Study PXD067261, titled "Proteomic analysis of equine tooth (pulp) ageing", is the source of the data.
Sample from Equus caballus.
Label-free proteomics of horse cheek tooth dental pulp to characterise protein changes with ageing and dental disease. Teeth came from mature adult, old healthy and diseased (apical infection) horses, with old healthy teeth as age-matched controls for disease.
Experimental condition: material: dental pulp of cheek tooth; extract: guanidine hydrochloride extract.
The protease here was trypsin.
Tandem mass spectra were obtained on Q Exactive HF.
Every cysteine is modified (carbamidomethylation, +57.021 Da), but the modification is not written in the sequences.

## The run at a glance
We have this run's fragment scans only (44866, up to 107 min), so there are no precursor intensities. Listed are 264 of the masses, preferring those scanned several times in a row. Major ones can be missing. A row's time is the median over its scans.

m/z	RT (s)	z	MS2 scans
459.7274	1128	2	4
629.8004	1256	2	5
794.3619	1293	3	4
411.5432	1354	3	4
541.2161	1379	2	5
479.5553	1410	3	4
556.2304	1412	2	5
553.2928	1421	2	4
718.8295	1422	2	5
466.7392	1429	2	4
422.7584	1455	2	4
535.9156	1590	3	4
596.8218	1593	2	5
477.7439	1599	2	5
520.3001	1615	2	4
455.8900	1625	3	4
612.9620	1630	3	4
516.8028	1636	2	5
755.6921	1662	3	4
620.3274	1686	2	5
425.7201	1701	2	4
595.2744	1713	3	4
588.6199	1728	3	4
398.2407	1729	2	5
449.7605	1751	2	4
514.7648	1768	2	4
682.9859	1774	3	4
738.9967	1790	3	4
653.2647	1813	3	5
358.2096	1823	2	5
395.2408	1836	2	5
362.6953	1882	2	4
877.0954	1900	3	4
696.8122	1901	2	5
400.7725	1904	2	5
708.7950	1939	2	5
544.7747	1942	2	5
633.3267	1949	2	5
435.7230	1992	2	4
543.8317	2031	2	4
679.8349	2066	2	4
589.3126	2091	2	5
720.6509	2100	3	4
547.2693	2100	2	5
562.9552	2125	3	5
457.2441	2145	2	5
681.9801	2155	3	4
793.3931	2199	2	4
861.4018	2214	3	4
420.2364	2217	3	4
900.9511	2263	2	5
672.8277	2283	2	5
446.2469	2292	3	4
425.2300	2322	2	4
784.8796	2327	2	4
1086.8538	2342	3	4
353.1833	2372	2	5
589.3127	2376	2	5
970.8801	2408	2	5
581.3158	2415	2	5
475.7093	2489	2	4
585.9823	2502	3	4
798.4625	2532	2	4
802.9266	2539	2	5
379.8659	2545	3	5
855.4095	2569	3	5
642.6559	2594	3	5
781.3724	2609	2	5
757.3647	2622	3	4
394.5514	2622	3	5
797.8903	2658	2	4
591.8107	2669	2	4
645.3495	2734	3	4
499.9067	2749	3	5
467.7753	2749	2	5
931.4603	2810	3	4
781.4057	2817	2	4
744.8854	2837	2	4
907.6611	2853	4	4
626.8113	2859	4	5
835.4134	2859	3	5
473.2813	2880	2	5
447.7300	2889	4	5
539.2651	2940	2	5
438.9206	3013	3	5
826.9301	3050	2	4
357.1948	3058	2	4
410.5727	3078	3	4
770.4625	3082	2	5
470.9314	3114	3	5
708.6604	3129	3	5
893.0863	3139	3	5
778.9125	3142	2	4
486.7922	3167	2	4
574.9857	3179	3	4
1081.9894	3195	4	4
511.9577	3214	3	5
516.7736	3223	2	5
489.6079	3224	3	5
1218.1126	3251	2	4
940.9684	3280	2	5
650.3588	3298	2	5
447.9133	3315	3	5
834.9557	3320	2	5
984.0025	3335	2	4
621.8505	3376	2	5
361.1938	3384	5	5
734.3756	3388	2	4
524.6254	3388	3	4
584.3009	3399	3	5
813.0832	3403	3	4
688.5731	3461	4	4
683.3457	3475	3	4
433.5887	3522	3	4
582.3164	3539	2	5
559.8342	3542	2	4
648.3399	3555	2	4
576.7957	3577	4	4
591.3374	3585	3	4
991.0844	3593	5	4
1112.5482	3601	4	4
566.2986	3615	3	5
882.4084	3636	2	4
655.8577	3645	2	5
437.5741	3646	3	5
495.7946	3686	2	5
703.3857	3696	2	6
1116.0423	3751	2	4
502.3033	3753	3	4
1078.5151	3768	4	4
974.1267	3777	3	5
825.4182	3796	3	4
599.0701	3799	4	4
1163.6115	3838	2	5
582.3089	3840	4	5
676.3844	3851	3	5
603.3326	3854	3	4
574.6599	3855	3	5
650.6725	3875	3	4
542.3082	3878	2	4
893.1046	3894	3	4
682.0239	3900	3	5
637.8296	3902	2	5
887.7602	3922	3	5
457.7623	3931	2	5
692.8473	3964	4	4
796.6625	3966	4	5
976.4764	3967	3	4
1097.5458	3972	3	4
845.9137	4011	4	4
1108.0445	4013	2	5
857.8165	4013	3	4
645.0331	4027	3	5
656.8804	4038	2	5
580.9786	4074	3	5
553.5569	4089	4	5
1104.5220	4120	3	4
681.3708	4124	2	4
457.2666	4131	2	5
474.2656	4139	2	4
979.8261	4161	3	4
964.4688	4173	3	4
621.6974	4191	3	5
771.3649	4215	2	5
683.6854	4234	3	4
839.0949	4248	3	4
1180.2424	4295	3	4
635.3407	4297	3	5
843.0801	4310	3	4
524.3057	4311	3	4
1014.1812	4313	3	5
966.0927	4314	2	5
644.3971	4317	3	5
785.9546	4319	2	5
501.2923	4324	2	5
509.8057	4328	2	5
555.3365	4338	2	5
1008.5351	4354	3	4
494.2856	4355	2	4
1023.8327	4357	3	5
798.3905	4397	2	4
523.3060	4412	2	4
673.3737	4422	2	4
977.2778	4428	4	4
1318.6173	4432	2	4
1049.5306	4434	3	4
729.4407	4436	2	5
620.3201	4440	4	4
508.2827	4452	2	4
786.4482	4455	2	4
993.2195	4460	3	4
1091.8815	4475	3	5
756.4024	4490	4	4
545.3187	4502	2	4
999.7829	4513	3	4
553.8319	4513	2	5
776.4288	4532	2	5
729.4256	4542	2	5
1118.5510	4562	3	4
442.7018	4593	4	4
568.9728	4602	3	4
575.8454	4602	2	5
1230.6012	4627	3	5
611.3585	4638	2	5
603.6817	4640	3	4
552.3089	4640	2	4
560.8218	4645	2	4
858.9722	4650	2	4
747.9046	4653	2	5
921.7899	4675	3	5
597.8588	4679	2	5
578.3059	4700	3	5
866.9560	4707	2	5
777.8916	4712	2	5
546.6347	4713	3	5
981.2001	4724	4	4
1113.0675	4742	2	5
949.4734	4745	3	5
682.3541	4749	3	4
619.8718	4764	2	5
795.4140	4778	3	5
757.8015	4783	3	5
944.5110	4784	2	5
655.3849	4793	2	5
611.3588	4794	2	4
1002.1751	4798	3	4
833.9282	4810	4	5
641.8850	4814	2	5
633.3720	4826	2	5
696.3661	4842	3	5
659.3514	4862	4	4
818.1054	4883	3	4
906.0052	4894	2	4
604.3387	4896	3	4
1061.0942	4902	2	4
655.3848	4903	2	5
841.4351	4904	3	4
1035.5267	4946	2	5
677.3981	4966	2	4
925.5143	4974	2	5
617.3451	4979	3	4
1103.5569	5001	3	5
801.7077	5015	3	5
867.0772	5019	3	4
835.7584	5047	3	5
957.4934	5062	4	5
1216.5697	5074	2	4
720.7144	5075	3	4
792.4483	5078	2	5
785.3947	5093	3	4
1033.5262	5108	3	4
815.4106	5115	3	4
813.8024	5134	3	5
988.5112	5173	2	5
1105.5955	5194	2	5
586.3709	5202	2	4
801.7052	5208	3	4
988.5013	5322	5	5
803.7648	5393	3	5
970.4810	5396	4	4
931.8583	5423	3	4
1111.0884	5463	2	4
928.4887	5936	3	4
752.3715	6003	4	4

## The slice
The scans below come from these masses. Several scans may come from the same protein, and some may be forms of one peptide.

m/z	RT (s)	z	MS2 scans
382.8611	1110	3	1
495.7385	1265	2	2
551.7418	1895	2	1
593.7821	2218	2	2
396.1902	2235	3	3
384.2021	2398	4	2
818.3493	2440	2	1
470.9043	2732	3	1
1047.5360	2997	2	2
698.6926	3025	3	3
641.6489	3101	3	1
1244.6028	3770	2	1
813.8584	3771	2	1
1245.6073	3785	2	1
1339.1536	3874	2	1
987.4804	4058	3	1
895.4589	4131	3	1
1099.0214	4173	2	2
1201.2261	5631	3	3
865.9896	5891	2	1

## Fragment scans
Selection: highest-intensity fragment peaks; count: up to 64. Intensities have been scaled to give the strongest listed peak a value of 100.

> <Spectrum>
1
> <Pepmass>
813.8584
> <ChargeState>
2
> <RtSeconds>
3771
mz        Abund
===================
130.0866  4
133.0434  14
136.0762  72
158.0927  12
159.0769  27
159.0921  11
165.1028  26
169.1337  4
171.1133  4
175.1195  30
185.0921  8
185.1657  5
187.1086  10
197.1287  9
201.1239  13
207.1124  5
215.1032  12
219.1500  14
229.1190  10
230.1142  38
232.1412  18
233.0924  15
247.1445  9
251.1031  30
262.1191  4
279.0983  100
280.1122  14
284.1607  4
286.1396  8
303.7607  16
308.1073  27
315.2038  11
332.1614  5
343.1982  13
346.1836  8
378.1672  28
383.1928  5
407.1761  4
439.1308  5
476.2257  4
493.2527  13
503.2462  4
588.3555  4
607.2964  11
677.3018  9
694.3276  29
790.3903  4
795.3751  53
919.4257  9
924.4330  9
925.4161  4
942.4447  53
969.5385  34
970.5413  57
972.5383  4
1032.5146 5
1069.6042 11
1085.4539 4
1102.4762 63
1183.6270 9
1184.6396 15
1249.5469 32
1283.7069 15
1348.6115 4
Annotated peaks: 175.1195 y1+ | 232.1412 y2+ | 346.1836 y3+ | 493.2527 y4+ | 607.2964 y5+ | 694.3276 y6+ | 795.3751 y7+ | 942.4447 y8+ | 1102.4762 y9+ | 1249.5469 y10+ | 1348.6115 y11+ | 279.0983 b2+ | 378.1672 b3+ | 158.0927 y1-NH3+ | 476.2257 y4-NH3+ | 677.3018 y6-NH3+ | 924.4330 y8-H2O+ | 925.4161 y8-NH3+ | 1085.4539 y9-NH3+ | 251.1031 a2+ | 187.1086 int(DV-CO) | 215.1032 int(DV) | 219.1500 int(VF-CO) | 247.1445 int(VF) | 262.1191 int(NF) | 280.1122 int(FC-CO) | 308.1073 int(FC) | 407.1761 int(VFC) | 133.0434 C(cam) immonium | 136.0762 Y immonium
First choice: YDVFCFTSNFNGR, 99%
Probable co-eluting peptide: TGAIVDVPVGEELLGR/2 at m/z 812.95, with 159.0769 b2+ | 230.1142 b3+ | 343.1982 b4+ | 969.5385 y9+ | 1183.6270 y11+

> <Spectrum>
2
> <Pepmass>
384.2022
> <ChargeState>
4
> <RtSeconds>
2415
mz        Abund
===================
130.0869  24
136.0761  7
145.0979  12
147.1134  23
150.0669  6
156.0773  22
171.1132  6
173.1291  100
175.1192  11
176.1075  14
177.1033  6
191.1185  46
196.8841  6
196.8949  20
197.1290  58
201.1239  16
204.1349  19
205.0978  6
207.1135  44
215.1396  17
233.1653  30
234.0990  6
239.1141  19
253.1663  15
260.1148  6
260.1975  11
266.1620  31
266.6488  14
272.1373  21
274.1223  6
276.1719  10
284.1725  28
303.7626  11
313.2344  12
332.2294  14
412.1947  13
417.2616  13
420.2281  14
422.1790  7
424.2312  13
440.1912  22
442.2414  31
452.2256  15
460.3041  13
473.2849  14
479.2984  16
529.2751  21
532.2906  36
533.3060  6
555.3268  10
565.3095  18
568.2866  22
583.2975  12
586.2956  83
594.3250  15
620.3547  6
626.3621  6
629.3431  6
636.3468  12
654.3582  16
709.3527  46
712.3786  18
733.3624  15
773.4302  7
Annotated peaks: 147.1134 y1+ | 284.1725 y2+ | 442.2414 y4+ | 529.2751 y5+ | 586.2956 y6+ | 733.3624 y7+ | 417.2616 b3+ | 532.2906 b4+ | 266.6488 b4++ | 629.3431 b5+ | 130.0869 y1-NH3+ | 266.1620 y2-H2O+ | 424.2312 y4-H2O+ | 568.2866 y6-H2O+ | 712.3786 b6-H2O+ | 233.1653 a2+
First choice: FLRDPTAFGSGTHK, 99%

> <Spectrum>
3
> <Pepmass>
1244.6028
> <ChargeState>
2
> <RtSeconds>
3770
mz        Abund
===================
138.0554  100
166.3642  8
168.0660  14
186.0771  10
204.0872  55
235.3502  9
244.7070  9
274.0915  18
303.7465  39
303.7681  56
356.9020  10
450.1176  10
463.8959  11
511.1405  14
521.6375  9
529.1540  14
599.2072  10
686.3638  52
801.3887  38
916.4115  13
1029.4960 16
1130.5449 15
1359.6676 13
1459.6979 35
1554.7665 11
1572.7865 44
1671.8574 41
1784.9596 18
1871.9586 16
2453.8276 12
Annotated peaks: 686.3638 y5+ | 801.3887 y6+ | 1671.8574 y14+ | 1784.9596 y15+ | 1871.9586 y16+ | 916.4115 b10+ | 1029.4960 b11+ | 1130.5449 b12+ | 1459.6979 b15+ | 1572.7865 b16+ | 529.1540 b6-NH3+ | 599.2072 b7-H2O+ | 1554.7665 b16-H2O+
First choice: GGSDNDASLVITDLTLDDYGRYK, 90%

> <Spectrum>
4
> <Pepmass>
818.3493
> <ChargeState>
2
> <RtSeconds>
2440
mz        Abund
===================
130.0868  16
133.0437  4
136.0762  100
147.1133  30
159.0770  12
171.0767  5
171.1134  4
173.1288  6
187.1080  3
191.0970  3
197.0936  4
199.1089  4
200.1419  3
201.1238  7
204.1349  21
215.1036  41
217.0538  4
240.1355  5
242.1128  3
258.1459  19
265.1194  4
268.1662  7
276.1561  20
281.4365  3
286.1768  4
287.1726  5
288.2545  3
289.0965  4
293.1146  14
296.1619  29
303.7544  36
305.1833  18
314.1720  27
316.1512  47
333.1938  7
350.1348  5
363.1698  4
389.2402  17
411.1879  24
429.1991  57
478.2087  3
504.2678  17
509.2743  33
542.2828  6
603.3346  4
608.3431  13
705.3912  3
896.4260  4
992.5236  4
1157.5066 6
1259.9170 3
Annotated peaks: 147.1133 y1+ | 204.1349 y2+ | 305.1833 y3+ | 509.2743 y5+ | 608.3431 y6+ | 896.4260 y8+ | 1157.5066 y10+ | 350.1348 b3+ | 130.0868 y1-NH3+ | 187.1080 y2-NH3+ | 287.1726 y3-H2O+ | 159.0770 a2+ | 363.1698 int(GFTG) | 133.0437 C(cam) immonium | 136.0762 Y immonium
First choice: DAYECTCQVGFTGK, 99%

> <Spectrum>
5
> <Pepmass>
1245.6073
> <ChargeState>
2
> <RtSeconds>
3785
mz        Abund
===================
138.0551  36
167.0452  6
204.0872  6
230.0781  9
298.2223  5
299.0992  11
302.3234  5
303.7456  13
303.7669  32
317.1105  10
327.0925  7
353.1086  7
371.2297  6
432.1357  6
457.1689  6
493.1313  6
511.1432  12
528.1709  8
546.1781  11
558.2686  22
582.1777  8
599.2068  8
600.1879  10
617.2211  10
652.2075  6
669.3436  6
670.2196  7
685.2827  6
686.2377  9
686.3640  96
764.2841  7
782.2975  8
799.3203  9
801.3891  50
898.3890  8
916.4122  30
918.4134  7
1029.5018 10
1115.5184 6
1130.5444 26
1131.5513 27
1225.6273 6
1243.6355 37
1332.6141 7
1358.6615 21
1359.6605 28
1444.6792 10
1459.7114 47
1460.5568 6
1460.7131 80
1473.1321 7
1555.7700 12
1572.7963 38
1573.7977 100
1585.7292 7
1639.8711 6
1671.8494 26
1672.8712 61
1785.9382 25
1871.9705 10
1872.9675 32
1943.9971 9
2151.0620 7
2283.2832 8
Annotated peaks: 686.3640 y5+ | 801.3891 y6+ | 1243.6355 y10+ | 1671.8494 y14+ | 1871.9705 y16+ | 317.1105 b4+ | 546.1781 b6+ | 617.2211 b7+ | 916.4122 b10+ | 1029.5018 b11+ | 1130.5444 b12+ | 1358.6615 b14+ | 1459.7114 b15+ | 1572.7963 b16+ | 669.3436 y5-NH3+ | 1225.6273 y10-H2O+ | 299.0992 b4-H2O+ | 528.1709 b6-H2O+ | 599.2068 b7-H2O+ | 600.1879 b7-NH3+ | 686.2377 b8-H2O+ | 799.3203 b9-H2O+ | 898.3890 b10-H2O+ | 1555.7700 b16-NH3+ | 230.0781 int(DN) | 371.2297 int(ASLV) | 432.1357 int(SDND) | 1131.5513 b12+ isotope | 1359.6605 b14+ isotope | 1460.7131 b15+ isotope | 1573.7977 b16+ isotope | 1872.9675 y16+ isotope
First choice: GGSDNDASLVITDLTLDDYGRYK picked at isotope +2, 99%

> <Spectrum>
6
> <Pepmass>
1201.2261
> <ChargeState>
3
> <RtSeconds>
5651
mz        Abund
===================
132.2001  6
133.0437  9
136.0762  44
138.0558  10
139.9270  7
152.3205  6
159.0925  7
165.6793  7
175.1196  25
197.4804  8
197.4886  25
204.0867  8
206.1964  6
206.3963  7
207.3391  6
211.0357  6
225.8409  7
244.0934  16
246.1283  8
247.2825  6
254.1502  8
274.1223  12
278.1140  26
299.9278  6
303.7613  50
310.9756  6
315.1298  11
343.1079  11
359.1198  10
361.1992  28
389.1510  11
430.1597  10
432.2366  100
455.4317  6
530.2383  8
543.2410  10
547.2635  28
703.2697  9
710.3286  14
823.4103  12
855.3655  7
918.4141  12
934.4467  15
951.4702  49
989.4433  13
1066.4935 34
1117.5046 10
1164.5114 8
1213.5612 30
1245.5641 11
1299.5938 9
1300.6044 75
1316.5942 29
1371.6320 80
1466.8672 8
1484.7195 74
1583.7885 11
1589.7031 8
Annotated peaks: 175.1196 y1+ | 361.1992 y2+ | 432.2366 y3+ | 547.2635 y4+ | 710.3286 y5+ | 823.4103 y6+ | 951.4702 y7+ | 1066.4935 y8+ | 1213.5612 y9+ | 1300.6044 y10+ | 1371.6320 y11+ | 1484.7195 y12+ | 1583.7885 y13+ | 278.1140 b2+ | 918.4141 b7+ | 989.4433 b8+ | 1117.5046 b9+ | 1245.5641 b10+ | 1316.5942 b11+ | 1589.7031 b13+ | 530.2383 y4-NH3+ | 934.4467 y7-NH3+ | 1299.5938 b11-NH3+ | 244.0934 int(DQ) | 246.1283 int(CL-CO) | 274.1223 int(CL) | 315.1298 int(QDA) | 359.1198 int(DQD) | 389.1510 int(CLD) | 430.1597 int(DQDA) | 133.0437 C(cam) immonium | 136.0762 Y immonium | 159.0925 W immonium
First choice: YNLNFHEAQQACLDQDAVIASFDQLYDAWR, 99%

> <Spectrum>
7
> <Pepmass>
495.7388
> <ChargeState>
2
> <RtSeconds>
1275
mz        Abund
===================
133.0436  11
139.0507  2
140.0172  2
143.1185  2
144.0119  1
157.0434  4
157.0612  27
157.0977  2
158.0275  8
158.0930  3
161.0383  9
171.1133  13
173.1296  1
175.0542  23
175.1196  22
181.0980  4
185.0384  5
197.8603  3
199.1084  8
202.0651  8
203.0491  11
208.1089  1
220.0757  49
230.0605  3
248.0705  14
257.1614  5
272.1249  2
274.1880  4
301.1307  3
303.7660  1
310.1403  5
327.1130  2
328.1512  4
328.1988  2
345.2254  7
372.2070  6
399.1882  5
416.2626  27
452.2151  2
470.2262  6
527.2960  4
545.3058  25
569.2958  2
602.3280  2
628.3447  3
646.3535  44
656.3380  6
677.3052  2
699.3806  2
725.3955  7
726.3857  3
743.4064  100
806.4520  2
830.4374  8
Annotated peaks: 175.1196 y1+ | 274.1880 y2+ | 345.2254 y3+ | 416.2626 y4+ | 545.3058 y5+ | 646.3535 y6+ | 743.4064 y7+ | 372.2070 y7++ | 830.4374 y8+ | 248.0705 b2+ | 158.0930 y1-NH3+ | 257.1614 y2-NH3+ | 328.1988 y3-NH3+ | 527.2960 y5-H2O+ | 628.3447 y6-H2O+ | 725.3955 y7-H2O+ | 726.3857 y7-NH3+ | 230.0605 b2-H2O+ | 327.1130 b3-H2O+ | 133.0436 a1+ | 220.0757 a2+ | 143.1185 int(AV-CO) | 171.1133 int(AV) | 181.0980 int(PT-H2O) | 199.1084 int(PT) | 272.1249 int(EAA) | 310.1403 int(PTE-H2O) | 328.1512 int(PTE) | 399.1882 int(PTEA) | 470.2262 int(PTEAA) | 569.2958 int(PTEAAV)
First choice: CSPTEAAVR, 99%

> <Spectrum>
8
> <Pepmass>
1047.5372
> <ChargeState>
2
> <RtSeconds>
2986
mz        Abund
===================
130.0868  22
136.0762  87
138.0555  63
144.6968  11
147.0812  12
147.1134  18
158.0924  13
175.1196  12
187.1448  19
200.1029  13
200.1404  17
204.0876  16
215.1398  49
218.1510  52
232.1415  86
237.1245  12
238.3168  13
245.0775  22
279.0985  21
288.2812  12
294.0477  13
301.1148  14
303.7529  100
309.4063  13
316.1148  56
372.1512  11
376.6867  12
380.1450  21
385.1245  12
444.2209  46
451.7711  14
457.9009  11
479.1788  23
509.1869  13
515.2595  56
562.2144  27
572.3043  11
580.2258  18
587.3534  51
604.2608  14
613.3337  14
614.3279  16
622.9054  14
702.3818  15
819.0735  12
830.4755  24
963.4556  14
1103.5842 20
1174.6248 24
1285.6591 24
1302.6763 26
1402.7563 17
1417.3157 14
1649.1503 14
Annotated peaks: 147.1134 y1+ | 218.1510 y2+ | 587.3534 y6+ | 702.3818 y7+ | 830.4755 y8+ | 1103.5842 y10+ | 1174.6248 y11+ | 215.1398 b2+ | 130.0868 y1-NH3+ | 200.1404 y2-H2O+ | 1285.6591 y12-NH3+ | 604.2608 b5-H2O+ | 187.1448 a2+ | 316.1148 int(DEA) | 372.1512 int(DGAQ) | 380.1450 int(TYD) | 479.1788 int(YDEA) | 509.1869 int(TYDE) | 136.0762 Y immonium
First choice: LTYDEAVQACLKDGAQIAK, 99%

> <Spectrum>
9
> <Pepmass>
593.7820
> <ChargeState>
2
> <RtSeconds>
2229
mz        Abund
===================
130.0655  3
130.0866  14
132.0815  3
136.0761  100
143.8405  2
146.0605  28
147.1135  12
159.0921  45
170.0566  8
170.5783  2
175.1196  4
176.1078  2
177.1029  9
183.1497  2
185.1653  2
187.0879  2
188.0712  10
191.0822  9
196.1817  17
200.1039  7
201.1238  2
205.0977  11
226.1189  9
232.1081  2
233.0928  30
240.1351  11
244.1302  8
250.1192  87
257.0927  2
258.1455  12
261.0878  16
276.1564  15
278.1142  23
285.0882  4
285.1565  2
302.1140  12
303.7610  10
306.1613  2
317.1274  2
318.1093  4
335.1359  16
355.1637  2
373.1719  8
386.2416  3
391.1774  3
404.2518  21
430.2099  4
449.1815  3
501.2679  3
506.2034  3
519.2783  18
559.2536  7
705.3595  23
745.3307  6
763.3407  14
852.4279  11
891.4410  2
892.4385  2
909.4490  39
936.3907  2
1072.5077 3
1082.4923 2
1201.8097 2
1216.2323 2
Annotated peaks: 147.1135 y1+ | 276.1564 y2+ | 404.2518 y3+ | 519.2783 y4+ | 705.3595 y5+ | 852.4279 y6+ | 909.4490 y7+ | 1072.5077 y8+ | 278.1142 b2+ | 335.1359 b3+ | 130.0866 y1-NH3+ | 258.1455 y2-H2O+ | 386.2416 y3-H2O+ | 501.2679 y4-H2O+ | 891.4410 y7-H2O+ | 261.0878 b2-NH3+ | 317.1274 b3-H2O+ | 318.1093 b3-NH3+ | 250.1192 a2+ | 177.1029 int(GF-CO) | 205.0977 int(GF) | 244.1302 int(DK) | 302.1140 int(WD) | 355.1637 int(DKE-H2O) | 373.1719 int(DKE) | 391.1774 int(GFW) | 430.2099 int(WDK) | 449.1815 int(FWD) | 506.2034 int(GFWD) | 559.2536 int(WDKE) | 136.0761 Y immonium | 159.0921 W immonium | 892.4385 y7-H2O+ isotope
First choice: NYGFWDKEK, 99%

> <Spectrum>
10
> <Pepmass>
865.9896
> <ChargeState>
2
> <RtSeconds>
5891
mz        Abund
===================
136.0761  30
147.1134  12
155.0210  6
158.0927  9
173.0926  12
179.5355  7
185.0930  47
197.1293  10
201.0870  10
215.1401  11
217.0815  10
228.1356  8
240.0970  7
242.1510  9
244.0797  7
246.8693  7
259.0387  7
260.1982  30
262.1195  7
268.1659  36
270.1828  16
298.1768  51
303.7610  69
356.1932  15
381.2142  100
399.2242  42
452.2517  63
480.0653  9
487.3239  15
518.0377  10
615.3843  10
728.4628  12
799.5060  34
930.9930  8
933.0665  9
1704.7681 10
Annotated peaks: 147.1134 y1+ | 260.1982 y2+ | 487.3239 y4+ | 615.3843 y5+ | 728.4628 y6+ | 799.5060 y7+ | 185.0930 b2+ | 298.1768 b3+ | 399.2242 b4+ | 381.2142 b4-H2O+ | 452.2517 b5-H2O+ | 270.1828 a3+ | 173.0926 int(TA) | 197.1293 int(LT-H2O) | 201.0870 int(AE) | 215.1401 int(LT) | 217.0815 int(ES) | 228.1356 int(NL) | 242.1510 int(LQ) | 356.1932 int(LQN)
First choice: [Acetyl]-AALTAESFVALQNLLK, 99%

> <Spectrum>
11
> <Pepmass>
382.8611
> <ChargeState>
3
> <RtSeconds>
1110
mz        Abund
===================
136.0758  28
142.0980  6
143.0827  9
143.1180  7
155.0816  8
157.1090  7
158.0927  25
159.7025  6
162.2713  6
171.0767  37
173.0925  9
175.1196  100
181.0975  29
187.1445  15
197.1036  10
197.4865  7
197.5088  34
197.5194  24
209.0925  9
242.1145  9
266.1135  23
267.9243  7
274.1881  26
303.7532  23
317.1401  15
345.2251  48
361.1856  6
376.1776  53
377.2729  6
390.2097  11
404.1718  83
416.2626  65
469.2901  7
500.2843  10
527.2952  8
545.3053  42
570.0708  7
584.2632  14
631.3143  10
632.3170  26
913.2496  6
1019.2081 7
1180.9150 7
Compared with scan 7, the neutral mass is about 156.10 Da heavier. Shared peaks include scan 7's y1+, y2+, y3+, y4+ and y5+. Shifted by that mass: that scan's b2+ to 404.1718 (b3+ here).
Annotated peaks: 175.1196 y1+ | 274.1881 y2+ | 345.2251 y3+ | 416.2626 y4+ | 545.3053 y5+ | 317.1401 b2+ | 404.1718 b3+ | 157.1090 y1-H2O+ | 158.0927 y1-NH3+ | 527.2952 y5-H2O+ | 584.2632 b5-H2O+ | 376.1776 a3+ | 143.0827 int(AA)
First choice: RCSPTEAAVR, 99%

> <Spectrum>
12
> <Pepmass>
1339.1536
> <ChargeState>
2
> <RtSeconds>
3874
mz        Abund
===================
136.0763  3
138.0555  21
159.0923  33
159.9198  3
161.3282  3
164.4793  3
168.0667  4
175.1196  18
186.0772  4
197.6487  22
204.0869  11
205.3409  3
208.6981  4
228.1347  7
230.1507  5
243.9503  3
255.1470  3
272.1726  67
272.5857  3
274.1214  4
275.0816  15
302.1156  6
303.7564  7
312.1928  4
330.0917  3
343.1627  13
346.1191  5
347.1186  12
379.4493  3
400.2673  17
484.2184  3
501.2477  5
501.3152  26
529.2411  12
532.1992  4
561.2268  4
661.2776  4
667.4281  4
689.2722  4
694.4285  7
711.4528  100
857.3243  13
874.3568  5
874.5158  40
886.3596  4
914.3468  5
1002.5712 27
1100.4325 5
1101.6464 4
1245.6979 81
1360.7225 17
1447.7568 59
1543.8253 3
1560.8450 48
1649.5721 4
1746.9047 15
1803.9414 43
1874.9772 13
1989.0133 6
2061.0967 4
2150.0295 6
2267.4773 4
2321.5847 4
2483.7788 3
Annotated peaks: 175.1196 y1+ | 272.1726 y2+ | 400.2673 y3+ | 501.3152 y4+ | 711.4528 y6+ | 874.5158 y7+ | 1002.5712 y8+ | 1101.6464 y9+ | 1245.6979 y11+ | 1360.7225 y12+ | 1447.7568 y13+ | 1560.8450 y14+ | 1803.9414 y16+ | 1874.9772 y17+ | 1989.0133 y18+ | 228.1347 b3+ | 343.1627 b4+ | 529.2411 b5+ | 689.2722 b6+ | 874.3568 b8+ | 255.1470 y2-NH3+ | 694.4285 y6-NH3+ | 1543.8253 y14-NH3+ | 857.3243 b8-NH3+ | 914.3468 b9-NH3+ | 1100.4325 b10-NH3+ | 501.2477 a5+ | 661.2776 a6+ | 230.1507 int(TK) | 274.1214 int(DW-CO) | 275.0816 int(CN) | 302.1156 int(DW) | 312.1928 int(PIT) | 346.1191 int(CNA) | 347.1186 int(WC) | 532.1992 int(WCNA) | 136.0763 Y immonium | 159.0923 W immonium
First choice: GGLDWCNAGWLSDGSVQYPITKPR, 99%

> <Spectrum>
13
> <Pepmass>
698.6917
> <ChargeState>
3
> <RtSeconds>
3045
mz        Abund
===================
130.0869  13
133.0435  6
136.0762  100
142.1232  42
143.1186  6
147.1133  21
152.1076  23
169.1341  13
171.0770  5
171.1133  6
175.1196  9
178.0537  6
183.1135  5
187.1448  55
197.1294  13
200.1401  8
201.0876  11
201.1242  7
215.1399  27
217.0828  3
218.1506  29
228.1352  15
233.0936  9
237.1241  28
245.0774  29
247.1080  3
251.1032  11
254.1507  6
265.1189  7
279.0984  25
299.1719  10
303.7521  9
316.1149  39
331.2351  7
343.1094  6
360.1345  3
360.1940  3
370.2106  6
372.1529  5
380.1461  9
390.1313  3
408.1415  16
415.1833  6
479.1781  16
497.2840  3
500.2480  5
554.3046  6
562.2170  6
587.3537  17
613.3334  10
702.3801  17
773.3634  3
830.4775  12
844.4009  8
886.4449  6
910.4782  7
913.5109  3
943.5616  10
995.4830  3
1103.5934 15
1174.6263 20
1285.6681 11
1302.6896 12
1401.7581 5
The same neutral mass as scan 8, at another charge. Recurring here: that scan's b2+, y1+, y2+, y6+, y7+, y8+, y10+ and y11+.
Annotated peaks: 147.1133 y1+ | 218.1506 y2+ | 331.2351 y3+ | 587.3537 y6+ | 702.3801 y7+ | 830.4775 y8+ | 943.5616 y9+ | 1103.5934 y10+ | 1174.6263 y11+ | 1302.6896 y12+ | 1401.7581 y13+ | 215.1399 b2+ | 130.0869 y1-NH3+ | 200.1401 y2-H2O+ | 201.1242 y2-NH3+ | 1285.6681 y12-NH3+ | 197.1294 b2-H2O+ | 360.1940 b3-H2O+ | 187.1448 a2+ | 143.1186 int(AV-CO) | 171.1133 int(AV) | 201.0876 int(EA) | 217.0828 int(DE-CO) | 228.1352 int(VQ) | 237.1241 int(TY-CO) | 245.0774 int(DE) | 247.1080 int(TY-H2O) | 251.1032 int(YD-CO) | 265.1189 int(TY) | 279.0984 int(YD) | 299.1719 int(AVQ) | 316.1149 int(DEA) | 360.1345 int(QAC) | 370.2106 int(AVQA) | 372.1529 int(DGAQ) | 380.1461 int(TYD) | 390.1313 int(YDE-H2O) | 408.1415 int(YDE) | 415.1833 int(DEAV) | 479.1781 int(YDEA) | 133.0435 C(cam) immonium | 136.0762 Y immonium
First choice: LTYDEAVQACLKDGAQIAK, 99%

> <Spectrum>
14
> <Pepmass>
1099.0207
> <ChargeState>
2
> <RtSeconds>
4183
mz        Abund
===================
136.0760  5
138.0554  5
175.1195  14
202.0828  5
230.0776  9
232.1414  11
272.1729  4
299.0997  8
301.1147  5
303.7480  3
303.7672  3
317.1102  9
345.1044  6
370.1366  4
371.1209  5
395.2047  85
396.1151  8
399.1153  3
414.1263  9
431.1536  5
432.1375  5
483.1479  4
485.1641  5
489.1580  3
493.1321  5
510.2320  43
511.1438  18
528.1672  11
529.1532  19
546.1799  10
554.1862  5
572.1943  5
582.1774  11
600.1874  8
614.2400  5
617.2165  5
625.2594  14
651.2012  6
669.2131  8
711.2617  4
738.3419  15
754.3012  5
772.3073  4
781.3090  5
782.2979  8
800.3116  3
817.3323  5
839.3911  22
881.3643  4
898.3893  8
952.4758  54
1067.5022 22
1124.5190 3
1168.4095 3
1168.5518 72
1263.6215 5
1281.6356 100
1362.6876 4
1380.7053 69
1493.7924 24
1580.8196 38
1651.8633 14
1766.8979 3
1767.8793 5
Against scan 3, the neutral mass is about 291.16 Da lighter. Shifted by that mass: that scan's y5+ to 395.2047 (y3+ here), y6+ to 510.2320 (y4+ here), y14+ to 1380.7053 (y12+ here), y15+ to 1493.7924 (y13+ here), y16+ to 1580.8196 (y14+ here).
Annotated peaks: 175.1195 y1+ | 232.1414 y2+ | 395.2047 y3+ | 510.2320 y4+ | 625.2594 y5+ | 738.3419 y6+ | 839.3911 y7+ | 952.4758 y8+ | 1067.5022 y9+ | 1168.5518 y10+ | 1281.6356 y11+ | 1380.7053 y12+ | 1493.7924 y13+ | 1580.8196 y14+ | 1651.8633 y15+ | 1766.8979 y16+ | 202.0828 b3+ | 317.1102 b4+ | 431.1536 b5+ | 546.1799 b6+ | 617.2165 b7+ | 817.3323 b9+ | 1263.6215 y11-H2O+ | 1362.6876 y12-H2O+ | 299.0997 b4-H2O+ | 414.1263 b5-NH3+ | 528.1672 b6-H2O+ | 529.1532 b6-NH3+ | 600.1874 b7-NH3+ | 800.3116 b9-NH3+ | 898.3893 b10-H2O+ | 230.0776 int(DN) | 301.1147 int(NDA) | 345.1044 int(DND) | 432.1375 int(SDND) | 136.0760 Y immonium
First choice: GGSDNDASLVITDLTLDDYGR, 99%

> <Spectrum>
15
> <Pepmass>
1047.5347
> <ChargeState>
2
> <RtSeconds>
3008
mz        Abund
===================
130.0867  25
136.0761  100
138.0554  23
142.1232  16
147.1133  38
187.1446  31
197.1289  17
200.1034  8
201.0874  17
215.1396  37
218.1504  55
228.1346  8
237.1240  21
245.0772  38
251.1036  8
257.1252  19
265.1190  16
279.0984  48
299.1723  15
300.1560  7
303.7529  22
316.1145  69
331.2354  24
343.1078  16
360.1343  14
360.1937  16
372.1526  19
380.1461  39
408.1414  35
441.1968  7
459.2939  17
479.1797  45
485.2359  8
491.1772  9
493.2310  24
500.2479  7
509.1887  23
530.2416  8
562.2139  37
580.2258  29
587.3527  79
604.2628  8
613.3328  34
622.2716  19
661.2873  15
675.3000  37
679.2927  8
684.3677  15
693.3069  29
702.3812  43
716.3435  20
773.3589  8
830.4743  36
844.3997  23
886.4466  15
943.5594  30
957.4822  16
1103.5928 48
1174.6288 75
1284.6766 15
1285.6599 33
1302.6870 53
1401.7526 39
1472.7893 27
Same neutral mass as scan 13, at another charge. Recurring here: that scan's y6+, y7+, y8+, y9+, y10+, y11+, y12+ and y13+.
Annotated peaks: 147.1133 y1+ | 218.1504 y2+ | 331.2354 y3+ | 459.2939 y4+ | 587.3527 y6+ | 702.3812 y7+ | 830.4743 y8+ | 943.5594 y9+ | 1103.5928 y10+ | 1174.6288 y11+ | 1302.6870 y12+ | 1401.7526 y13+ | 1472.7893 y14+ | 215.1396 b2+ | 493.2310 b4+ | 622.2716 b5+ | 693.3069 b6+ | 130.0867 y1-NH3+ | 684.3677 y7-H2O+ | 1284.6766 y12-H2O+ | 1285.6599 y12-NH3+ | 197.1289 b2-H2O+ | 360.1937 b3-H2O+ | 604.2628 b5-H2O+ | 675.3000 b6-H2O+ | 187.1446 a2+ | 200.1034 int(QA) | 201.0874 int(EA) | 228.1346 int(VQ) | 237.1240 int(TY-CO) | 245.0772 int(DE) | 251.1036 int(YD-CO) | 257.1252 int(GAQ) | 265.1190 int(TY) | 279.0984 int(YD) | 299.1723 int(AVQ) | 300.1560 int(EAV) | 316.1145 int(DEA) | 360.1343 int(QAC) | 372.1526 int(DGAQ) | 380.1461 int(TYD) | 408.1414 int(YDE) | 479.1797 int(YDEA) | 509.1887 int(TYDE) | 136.0761 Y immonium
First choice: LTYDEAVQACLKDGAQIAK, 99%

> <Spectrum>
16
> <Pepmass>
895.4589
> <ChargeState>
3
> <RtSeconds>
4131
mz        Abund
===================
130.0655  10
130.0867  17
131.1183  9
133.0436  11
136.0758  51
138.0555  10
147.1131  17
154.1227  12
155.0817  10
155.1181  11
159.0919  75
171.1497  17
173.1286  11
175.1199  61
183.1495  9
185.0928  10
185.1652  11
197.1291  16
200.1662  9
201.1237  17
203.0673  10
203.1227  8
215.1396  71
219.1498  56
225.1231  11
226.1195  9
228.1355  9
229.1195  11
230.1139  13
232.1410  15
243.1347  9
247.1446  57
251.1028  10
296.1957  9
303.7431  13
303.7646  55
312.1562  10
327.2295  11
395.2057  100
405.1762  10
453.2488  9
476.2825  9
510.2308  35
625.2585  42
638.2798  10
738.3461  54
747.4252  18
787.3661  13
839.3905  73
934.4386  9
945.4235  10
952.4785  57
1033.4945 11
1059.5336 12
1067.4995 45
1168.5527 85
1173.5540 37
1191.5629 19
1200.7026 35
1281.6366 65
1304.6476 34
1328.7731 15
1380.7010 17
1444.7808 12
Relative to scan 14, this peptide measures about 487.33 Da heavier. The peaks in common include that scan's y5+, y6+, y7+, y8+, y9+, y10+, y11+ and y12+. Shifted by that mass: scan 14's b6+ to 1033.4945 (b10+ here), b9+ to 1304.6476 (b13+ here).
Annotated peaks: 175.1199 y1+ | 232.1410 y2+ | 395.2057 y3+ | 510.2308 y4+ | 625.2585 y5+ | 738.3461 y6+ | 839.3905 y7+ | 952.4785 y8+ | 1067.4995 y9+ | 1168.5527 y10+ | 1281.6366 y11+ | 1380.7010 y12+ | 247.1446 b2+ | 1033.4945 b10+ | 1191.5629 b12+ | 1304.6476 b13+ | 1173.5540 b12-H2O+ | 219.1498 a2+ | 173.1286 int(SL-CO) | 197.1291 int(IT-H2O) | 201.1237 int(SL) | 203.0673 int(SD) | 215.1396 int(IT) | 229.1195 int(DL) | 136.0758 Y immonium
First choice: VFLKGGSDNDASLVITDLTLDDYGR, 99%

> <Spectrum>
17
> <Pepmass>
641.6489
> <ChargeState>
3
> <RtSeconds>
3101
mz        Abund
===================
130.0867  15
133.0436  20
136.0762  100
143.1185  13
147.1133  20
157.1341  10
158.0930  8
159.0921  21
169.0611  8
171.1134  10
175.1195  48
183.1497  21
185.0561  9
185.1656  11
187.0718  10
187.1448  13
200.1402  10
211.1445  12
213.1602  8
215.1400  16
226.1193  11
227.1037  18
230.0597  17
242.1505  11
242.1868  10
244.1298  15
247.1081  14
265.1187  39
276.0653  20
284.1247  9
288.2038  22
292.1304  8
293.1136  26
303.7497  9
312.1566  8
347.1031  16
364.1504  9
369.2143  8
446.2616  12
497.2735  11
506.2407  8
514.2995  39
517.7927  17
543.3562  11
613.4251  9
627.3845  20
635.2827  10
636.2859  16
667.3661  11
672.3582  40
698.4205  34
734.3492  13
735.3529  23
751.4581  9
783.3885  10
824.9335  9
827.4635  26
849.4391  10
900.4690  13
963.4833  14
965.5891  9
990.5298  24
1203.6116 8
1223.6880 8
Annotated peaks: 175.1195 y1+ | 517.7927 y9++ | 667.3661 y12++ | 276.0653 b2+ | 347.1031 b3+ | 158.0930 y1-NH3+ | 1203.6116 y11-NH3+ | 133.0436 a1+ | 226.1193 int(GSV-H2O) | 244.1298 int(GSV) | 136.0762 Y immonium | 159.0921 W immonium
First choice: CDAGWLADGSVRYPISR, 75%

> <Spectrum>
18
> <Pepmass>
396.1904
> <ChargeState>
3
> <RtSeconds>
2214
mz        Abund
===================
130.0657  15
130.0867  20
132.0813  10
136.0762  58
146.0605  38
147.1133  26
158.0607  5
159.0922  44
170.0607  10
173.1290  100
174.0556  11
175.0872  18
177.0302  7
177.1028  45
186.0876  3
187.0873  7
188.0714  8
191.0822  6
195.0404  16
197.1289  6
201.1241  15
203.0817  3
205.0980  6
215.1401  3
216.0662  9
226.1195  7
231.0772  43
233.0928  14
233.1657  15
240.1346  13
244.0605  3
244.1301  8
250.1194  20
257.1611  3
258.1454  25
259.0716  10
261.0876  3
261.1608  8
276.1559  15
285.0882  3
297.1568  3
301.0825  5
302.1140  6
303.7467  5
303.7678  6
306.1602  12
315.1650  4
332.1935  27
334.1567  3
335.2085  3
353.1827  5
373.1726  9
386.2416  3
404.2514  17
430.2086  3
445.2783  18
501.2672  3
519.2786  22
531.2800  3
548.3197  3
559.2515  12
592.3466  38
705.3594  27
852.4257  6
Same neutral mass as scan 9, in a different charge state and at about the same time. Recurring here: scan 9's y1+, y2+, y3+, y4+, y5+ and y6+.
Annotated peaks: 147.1133 y1+ | 276.1559 y2+ | 404.2514 y3+ | 519.2786 y4+ | 705.3594 y5+ | 353.1827 y5++ | 852.4257 y6+ | 130.0867 y1-NH3+ | 258.1454 y2-H2O+ | 386.2416 y3-H2O+ | 501.2672 y4-H2O+ | 261.0876 b2-NH3+ | 250.1194 a2+ | 373.1726 int(DKE) | 430.2086 int(WDK) | 559.2515 int(WDKE) | 136.0762 Y immonium | 159.0922 W immonium
First choice: NYGFWDKEK, 99%

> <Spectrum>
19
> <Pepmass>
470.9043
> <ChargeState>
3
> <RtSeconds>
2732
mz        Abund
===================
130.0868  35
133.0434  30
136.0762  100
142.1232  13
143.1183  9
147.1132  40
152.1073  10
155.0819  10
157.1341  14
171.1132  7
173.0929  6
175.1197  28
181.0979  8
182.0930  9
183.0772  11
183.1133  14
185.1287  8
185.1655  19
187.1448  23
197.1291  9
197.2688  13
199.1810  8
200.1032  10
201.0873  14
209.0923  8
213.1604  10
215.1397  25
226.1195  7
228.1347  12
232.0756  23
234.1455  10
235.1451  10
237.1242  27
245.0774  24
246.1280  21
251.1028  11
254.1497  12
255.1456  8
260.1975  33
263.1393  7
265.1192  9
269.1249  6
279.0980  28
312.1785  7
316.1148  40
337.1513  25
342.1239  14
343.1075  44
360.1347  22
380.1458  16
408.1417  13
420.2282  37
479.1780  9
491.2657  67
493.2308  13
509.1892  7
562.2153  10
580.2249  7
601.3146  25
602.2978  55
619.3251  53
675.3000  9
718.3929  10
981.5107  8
Relative to scan 13, the neutral mass is about 683.36 Da lighter. The peaks in common include that scan's b2+ and y1+. Shifted by that mass: scan 13's y9+ to 260.1975 (y2+ here), y10+ to 420.2282 (y3+ here), y11+ to 491.2657 (y4+ here), y12+ to 619.3251 (y5+ here), y13+ to 718.3929 (y6+ here).
Annotated peaks: 147.1132 y1+ | 260.1975 y2+ | 420.2282 y3+ | 491.2657 y4+ | 619.3251 y5+ | 718.3929 y6+ | 215.1397 b2+ | 493.2308 b4+ | 130.0868 y1-NH3+ | 602.2978 y5-NH3+ | 197.1291 b2-H2O+ | 675.3000 b6-H2O+ | 187.1448 a2+ | 143.1183 int(AV-CO) | 171.1132 int(AV) | 173.0929 int(EA-CO) | 183.0772 int(EA-H2O) | 200.1032 int(QA) | 201.0873 int(EA) | 228.1347 int(VQ) | 232.0756 int(AC) | 237.1242 int(TY-CO) | 245.0774 int(DE) | 251.1028 int(YD-CO) | 265.1192 int(TY) | 279.0980 int(YD) | 316.1148 int(DEA) | 360.1347 int(QAC) | 380.1458 int(TYD) | 408.1417 int(YDE) | 479.1780 int(YDEA) | 509.1892 int(TYDE) | 133.0434 C(cam) immonium | 136.0762 Y immonium
First choice: LTYDEAVQACLK, 99%

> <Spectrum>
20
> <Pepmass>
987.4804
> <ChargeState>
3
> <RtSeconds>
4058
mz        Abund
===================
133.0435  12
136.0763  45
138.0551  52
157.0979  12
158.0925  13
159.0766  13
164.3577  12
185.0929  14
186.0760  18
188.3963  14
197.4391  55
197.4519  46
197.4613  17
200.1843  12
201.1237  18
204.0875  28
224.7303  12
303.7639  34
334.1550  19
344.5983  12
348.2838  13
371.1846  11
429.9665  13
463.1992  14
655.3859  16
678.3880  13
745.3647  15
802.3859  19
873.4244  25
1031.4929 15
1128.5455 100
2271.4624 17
Annotated peaks: 745.3647 y6+ | 802.3859 y7+ | 873.4244 y8+ | 1031.4929 y10+ | 1128.5455 y11+ | 159.0766 b2+ | 158.0925 y1-NH3+ | 133.0435 C(cam) immonium | 136.0763 Y immonium
First choice: SAENCLLYTHLPLDGFPSAAGPEALCR picked at isotope +1, 60%

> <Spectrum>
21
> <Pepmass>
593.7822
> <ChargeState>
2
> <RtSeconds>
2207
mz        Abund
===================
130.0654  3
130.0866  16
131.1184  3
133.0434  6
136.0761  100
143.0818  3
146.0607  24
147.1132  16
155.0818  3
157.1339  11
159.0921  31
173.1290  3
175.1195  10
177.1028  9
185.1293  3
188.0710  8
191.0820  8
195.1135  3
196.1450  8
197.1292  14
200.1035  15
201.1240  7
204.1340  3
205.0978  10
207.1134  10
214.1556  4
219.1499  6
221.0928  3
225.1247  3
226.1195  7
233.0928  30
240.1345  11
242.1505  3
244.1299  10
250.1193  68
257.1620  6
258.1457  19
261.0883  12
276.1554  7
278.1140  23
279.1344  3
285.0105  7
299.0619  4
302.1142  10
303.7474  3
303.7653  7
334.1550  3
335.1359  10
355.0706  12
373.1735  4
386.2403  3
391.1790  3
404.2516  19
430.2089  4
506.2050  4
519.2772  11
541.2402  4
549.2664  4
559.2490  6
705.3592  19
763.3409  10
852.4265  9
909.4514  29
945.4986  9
Same precursor as scan 9 and at about the same time. Recurring here: scan 9's b3+, y1+, y2+, y3+, y4+, y5+, y6+ and y7+.
Annotated peaks: 147.1132 y1+ | 276.1554 y2+ | 404.2516 y3+ | 519.2772 y4+ | 705.3592 y5+ | 852.4265 y6+ | 909.4514 y7+ | 278.1140 b2+ | 335.1359 b3+ | 130.0866 y1-NH3+ | 258.1457 y2-H2O+ | 386.2403 y3-H2O+ | 261.0883 b2-NH3+ | 250.1193 a2+ | 177.1028 int(GF-CO) | 205.0978 int(GF) | 221.0928 int(YG) | 244.1299 int(DK) | 302.1142 int(WD) | 334.1550 int(FW) | 373.1735 int(DKE) | 391.1790 int(GFW) | 430.2089 int(WDK) | 506.2050 int(GFWD) | 559.2490 int(WDKE) | 136.0761 Y immonium | 159.0921 W immonium
First choice: NYGFWDKEK, 99%

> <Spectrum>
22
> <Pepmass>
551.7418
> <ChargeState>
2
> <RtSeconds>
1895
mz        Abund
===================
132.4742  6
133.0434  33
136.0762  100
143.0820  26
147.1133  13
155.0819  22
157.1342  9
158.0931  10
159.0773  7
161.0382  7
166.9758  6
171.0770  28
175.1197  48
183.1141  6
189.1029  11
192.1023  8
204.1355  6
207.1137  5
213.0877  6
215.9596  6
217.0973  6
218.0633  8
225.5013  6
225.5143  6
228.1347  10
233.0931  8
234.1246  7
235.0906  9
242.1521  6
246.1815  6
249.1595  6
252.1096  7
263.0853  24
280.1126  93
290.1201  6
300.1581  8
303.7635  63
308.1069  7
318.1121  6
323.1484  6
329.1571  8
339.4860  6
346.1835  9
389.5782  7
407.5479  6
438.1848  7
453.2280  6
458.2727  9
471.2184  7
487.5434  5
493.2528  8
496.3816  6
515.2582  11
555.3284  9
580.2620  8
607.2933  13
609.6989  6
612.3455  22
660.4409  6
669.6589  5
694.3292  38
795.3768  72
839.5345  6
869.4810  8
Compared with scan 1, this peptide measures about 524.23 Da lighter. Shared peaks include that scan's y1+, y3+, y4+, y5+, y6+ and y7+.
Annotated peaks: 175.1197 y1+ | 346.1835 y3+ | 493.2528 y4+ | 607.2933 y5+ | 694.3292 y6+ | 795.3768 y7+ | 308.1069 b2+ | 158.0931 y1-NH3+ | 329.1571 y3-NH3+ | 133.0434 a1+ | 280.1126 a2+
First choice: CFTSNFNGR, 99%

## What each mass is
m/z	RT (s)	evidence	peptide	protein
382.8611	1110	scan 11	RCSPTEAAVR	HAPLN1
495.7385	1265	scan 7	CSPTEAAVR	HAPLN1
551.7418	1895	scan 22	CFTSNFNGR	HAPLN1
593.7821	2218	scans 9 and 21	NYGFWDKEK	HAPLN1
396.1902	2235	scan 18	NYGFWDKEK	HAPLN1
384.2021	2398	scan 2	FLRDPTAFGSGTHK	HAPLN1
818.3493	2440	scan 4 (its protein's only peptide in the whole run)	DAYECTCQVGFTGK	NOTCH2 (rests on one peptide)
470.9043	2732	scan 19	LTYDEAVQACLK	HAPLN1
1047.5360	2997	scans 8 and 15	LTYDEAVQACLKDGAQIAK	HAPLN1
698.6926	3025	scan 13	LTYDEAVQACLKDGAQIAK	HAPLN1
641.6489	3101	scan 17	CDAGWLADGSVRYPISR (uncertain)	HAPLN1, if the peptide is right
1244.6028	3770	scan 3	GGSDNDASLVITDLTLDDYGRYK	HAPLN1
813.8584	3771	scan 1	YDVFCFTSNFNGR	HAPLN1
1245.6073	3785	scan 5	GGSDNDASLVITDLTLDDYGRYK picked at isotope +2	HAPLN1
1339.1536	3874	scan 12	GGLDWCNAGWLSDGSVQYPITKPR	HAPLN1
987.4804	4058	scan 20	SAENCLLYTHLPLDGFPSAAGPEALCR picked at isotope +1 (uncertain)	LAMA5, if the peptide is right
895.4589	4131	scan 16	VFLKGGSDNDASLVITDLTLDDYGR	HAPLN1
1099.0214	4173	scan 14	GGSDNDASLVITDLTLDDYGR	HAPLN1
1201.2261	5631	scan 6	YNLNFHEAQQACLDQDAVIASFDQLYDAWR	HAPLN1
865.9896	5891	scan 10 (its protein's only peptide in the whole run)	[Acetyl]-AALTAESFVALQNLLK	COMMD9 (rests on one peptide)

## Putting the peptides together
- Scans 1, 2, 3, 5, 6, 7, 8, 9, 11, 12, 13, 14, 15, 16, 18, 19, 21 and 22: 13 peptides of Hyaluronan and proteoglycan link protein 1 (HAPLN1, Q28381). These scans cover residues 63-76, 112-138, 170-223, 237-245, 248-260, 270-288 and 324-333 of its 354 residues. Scan 17 may belong here too.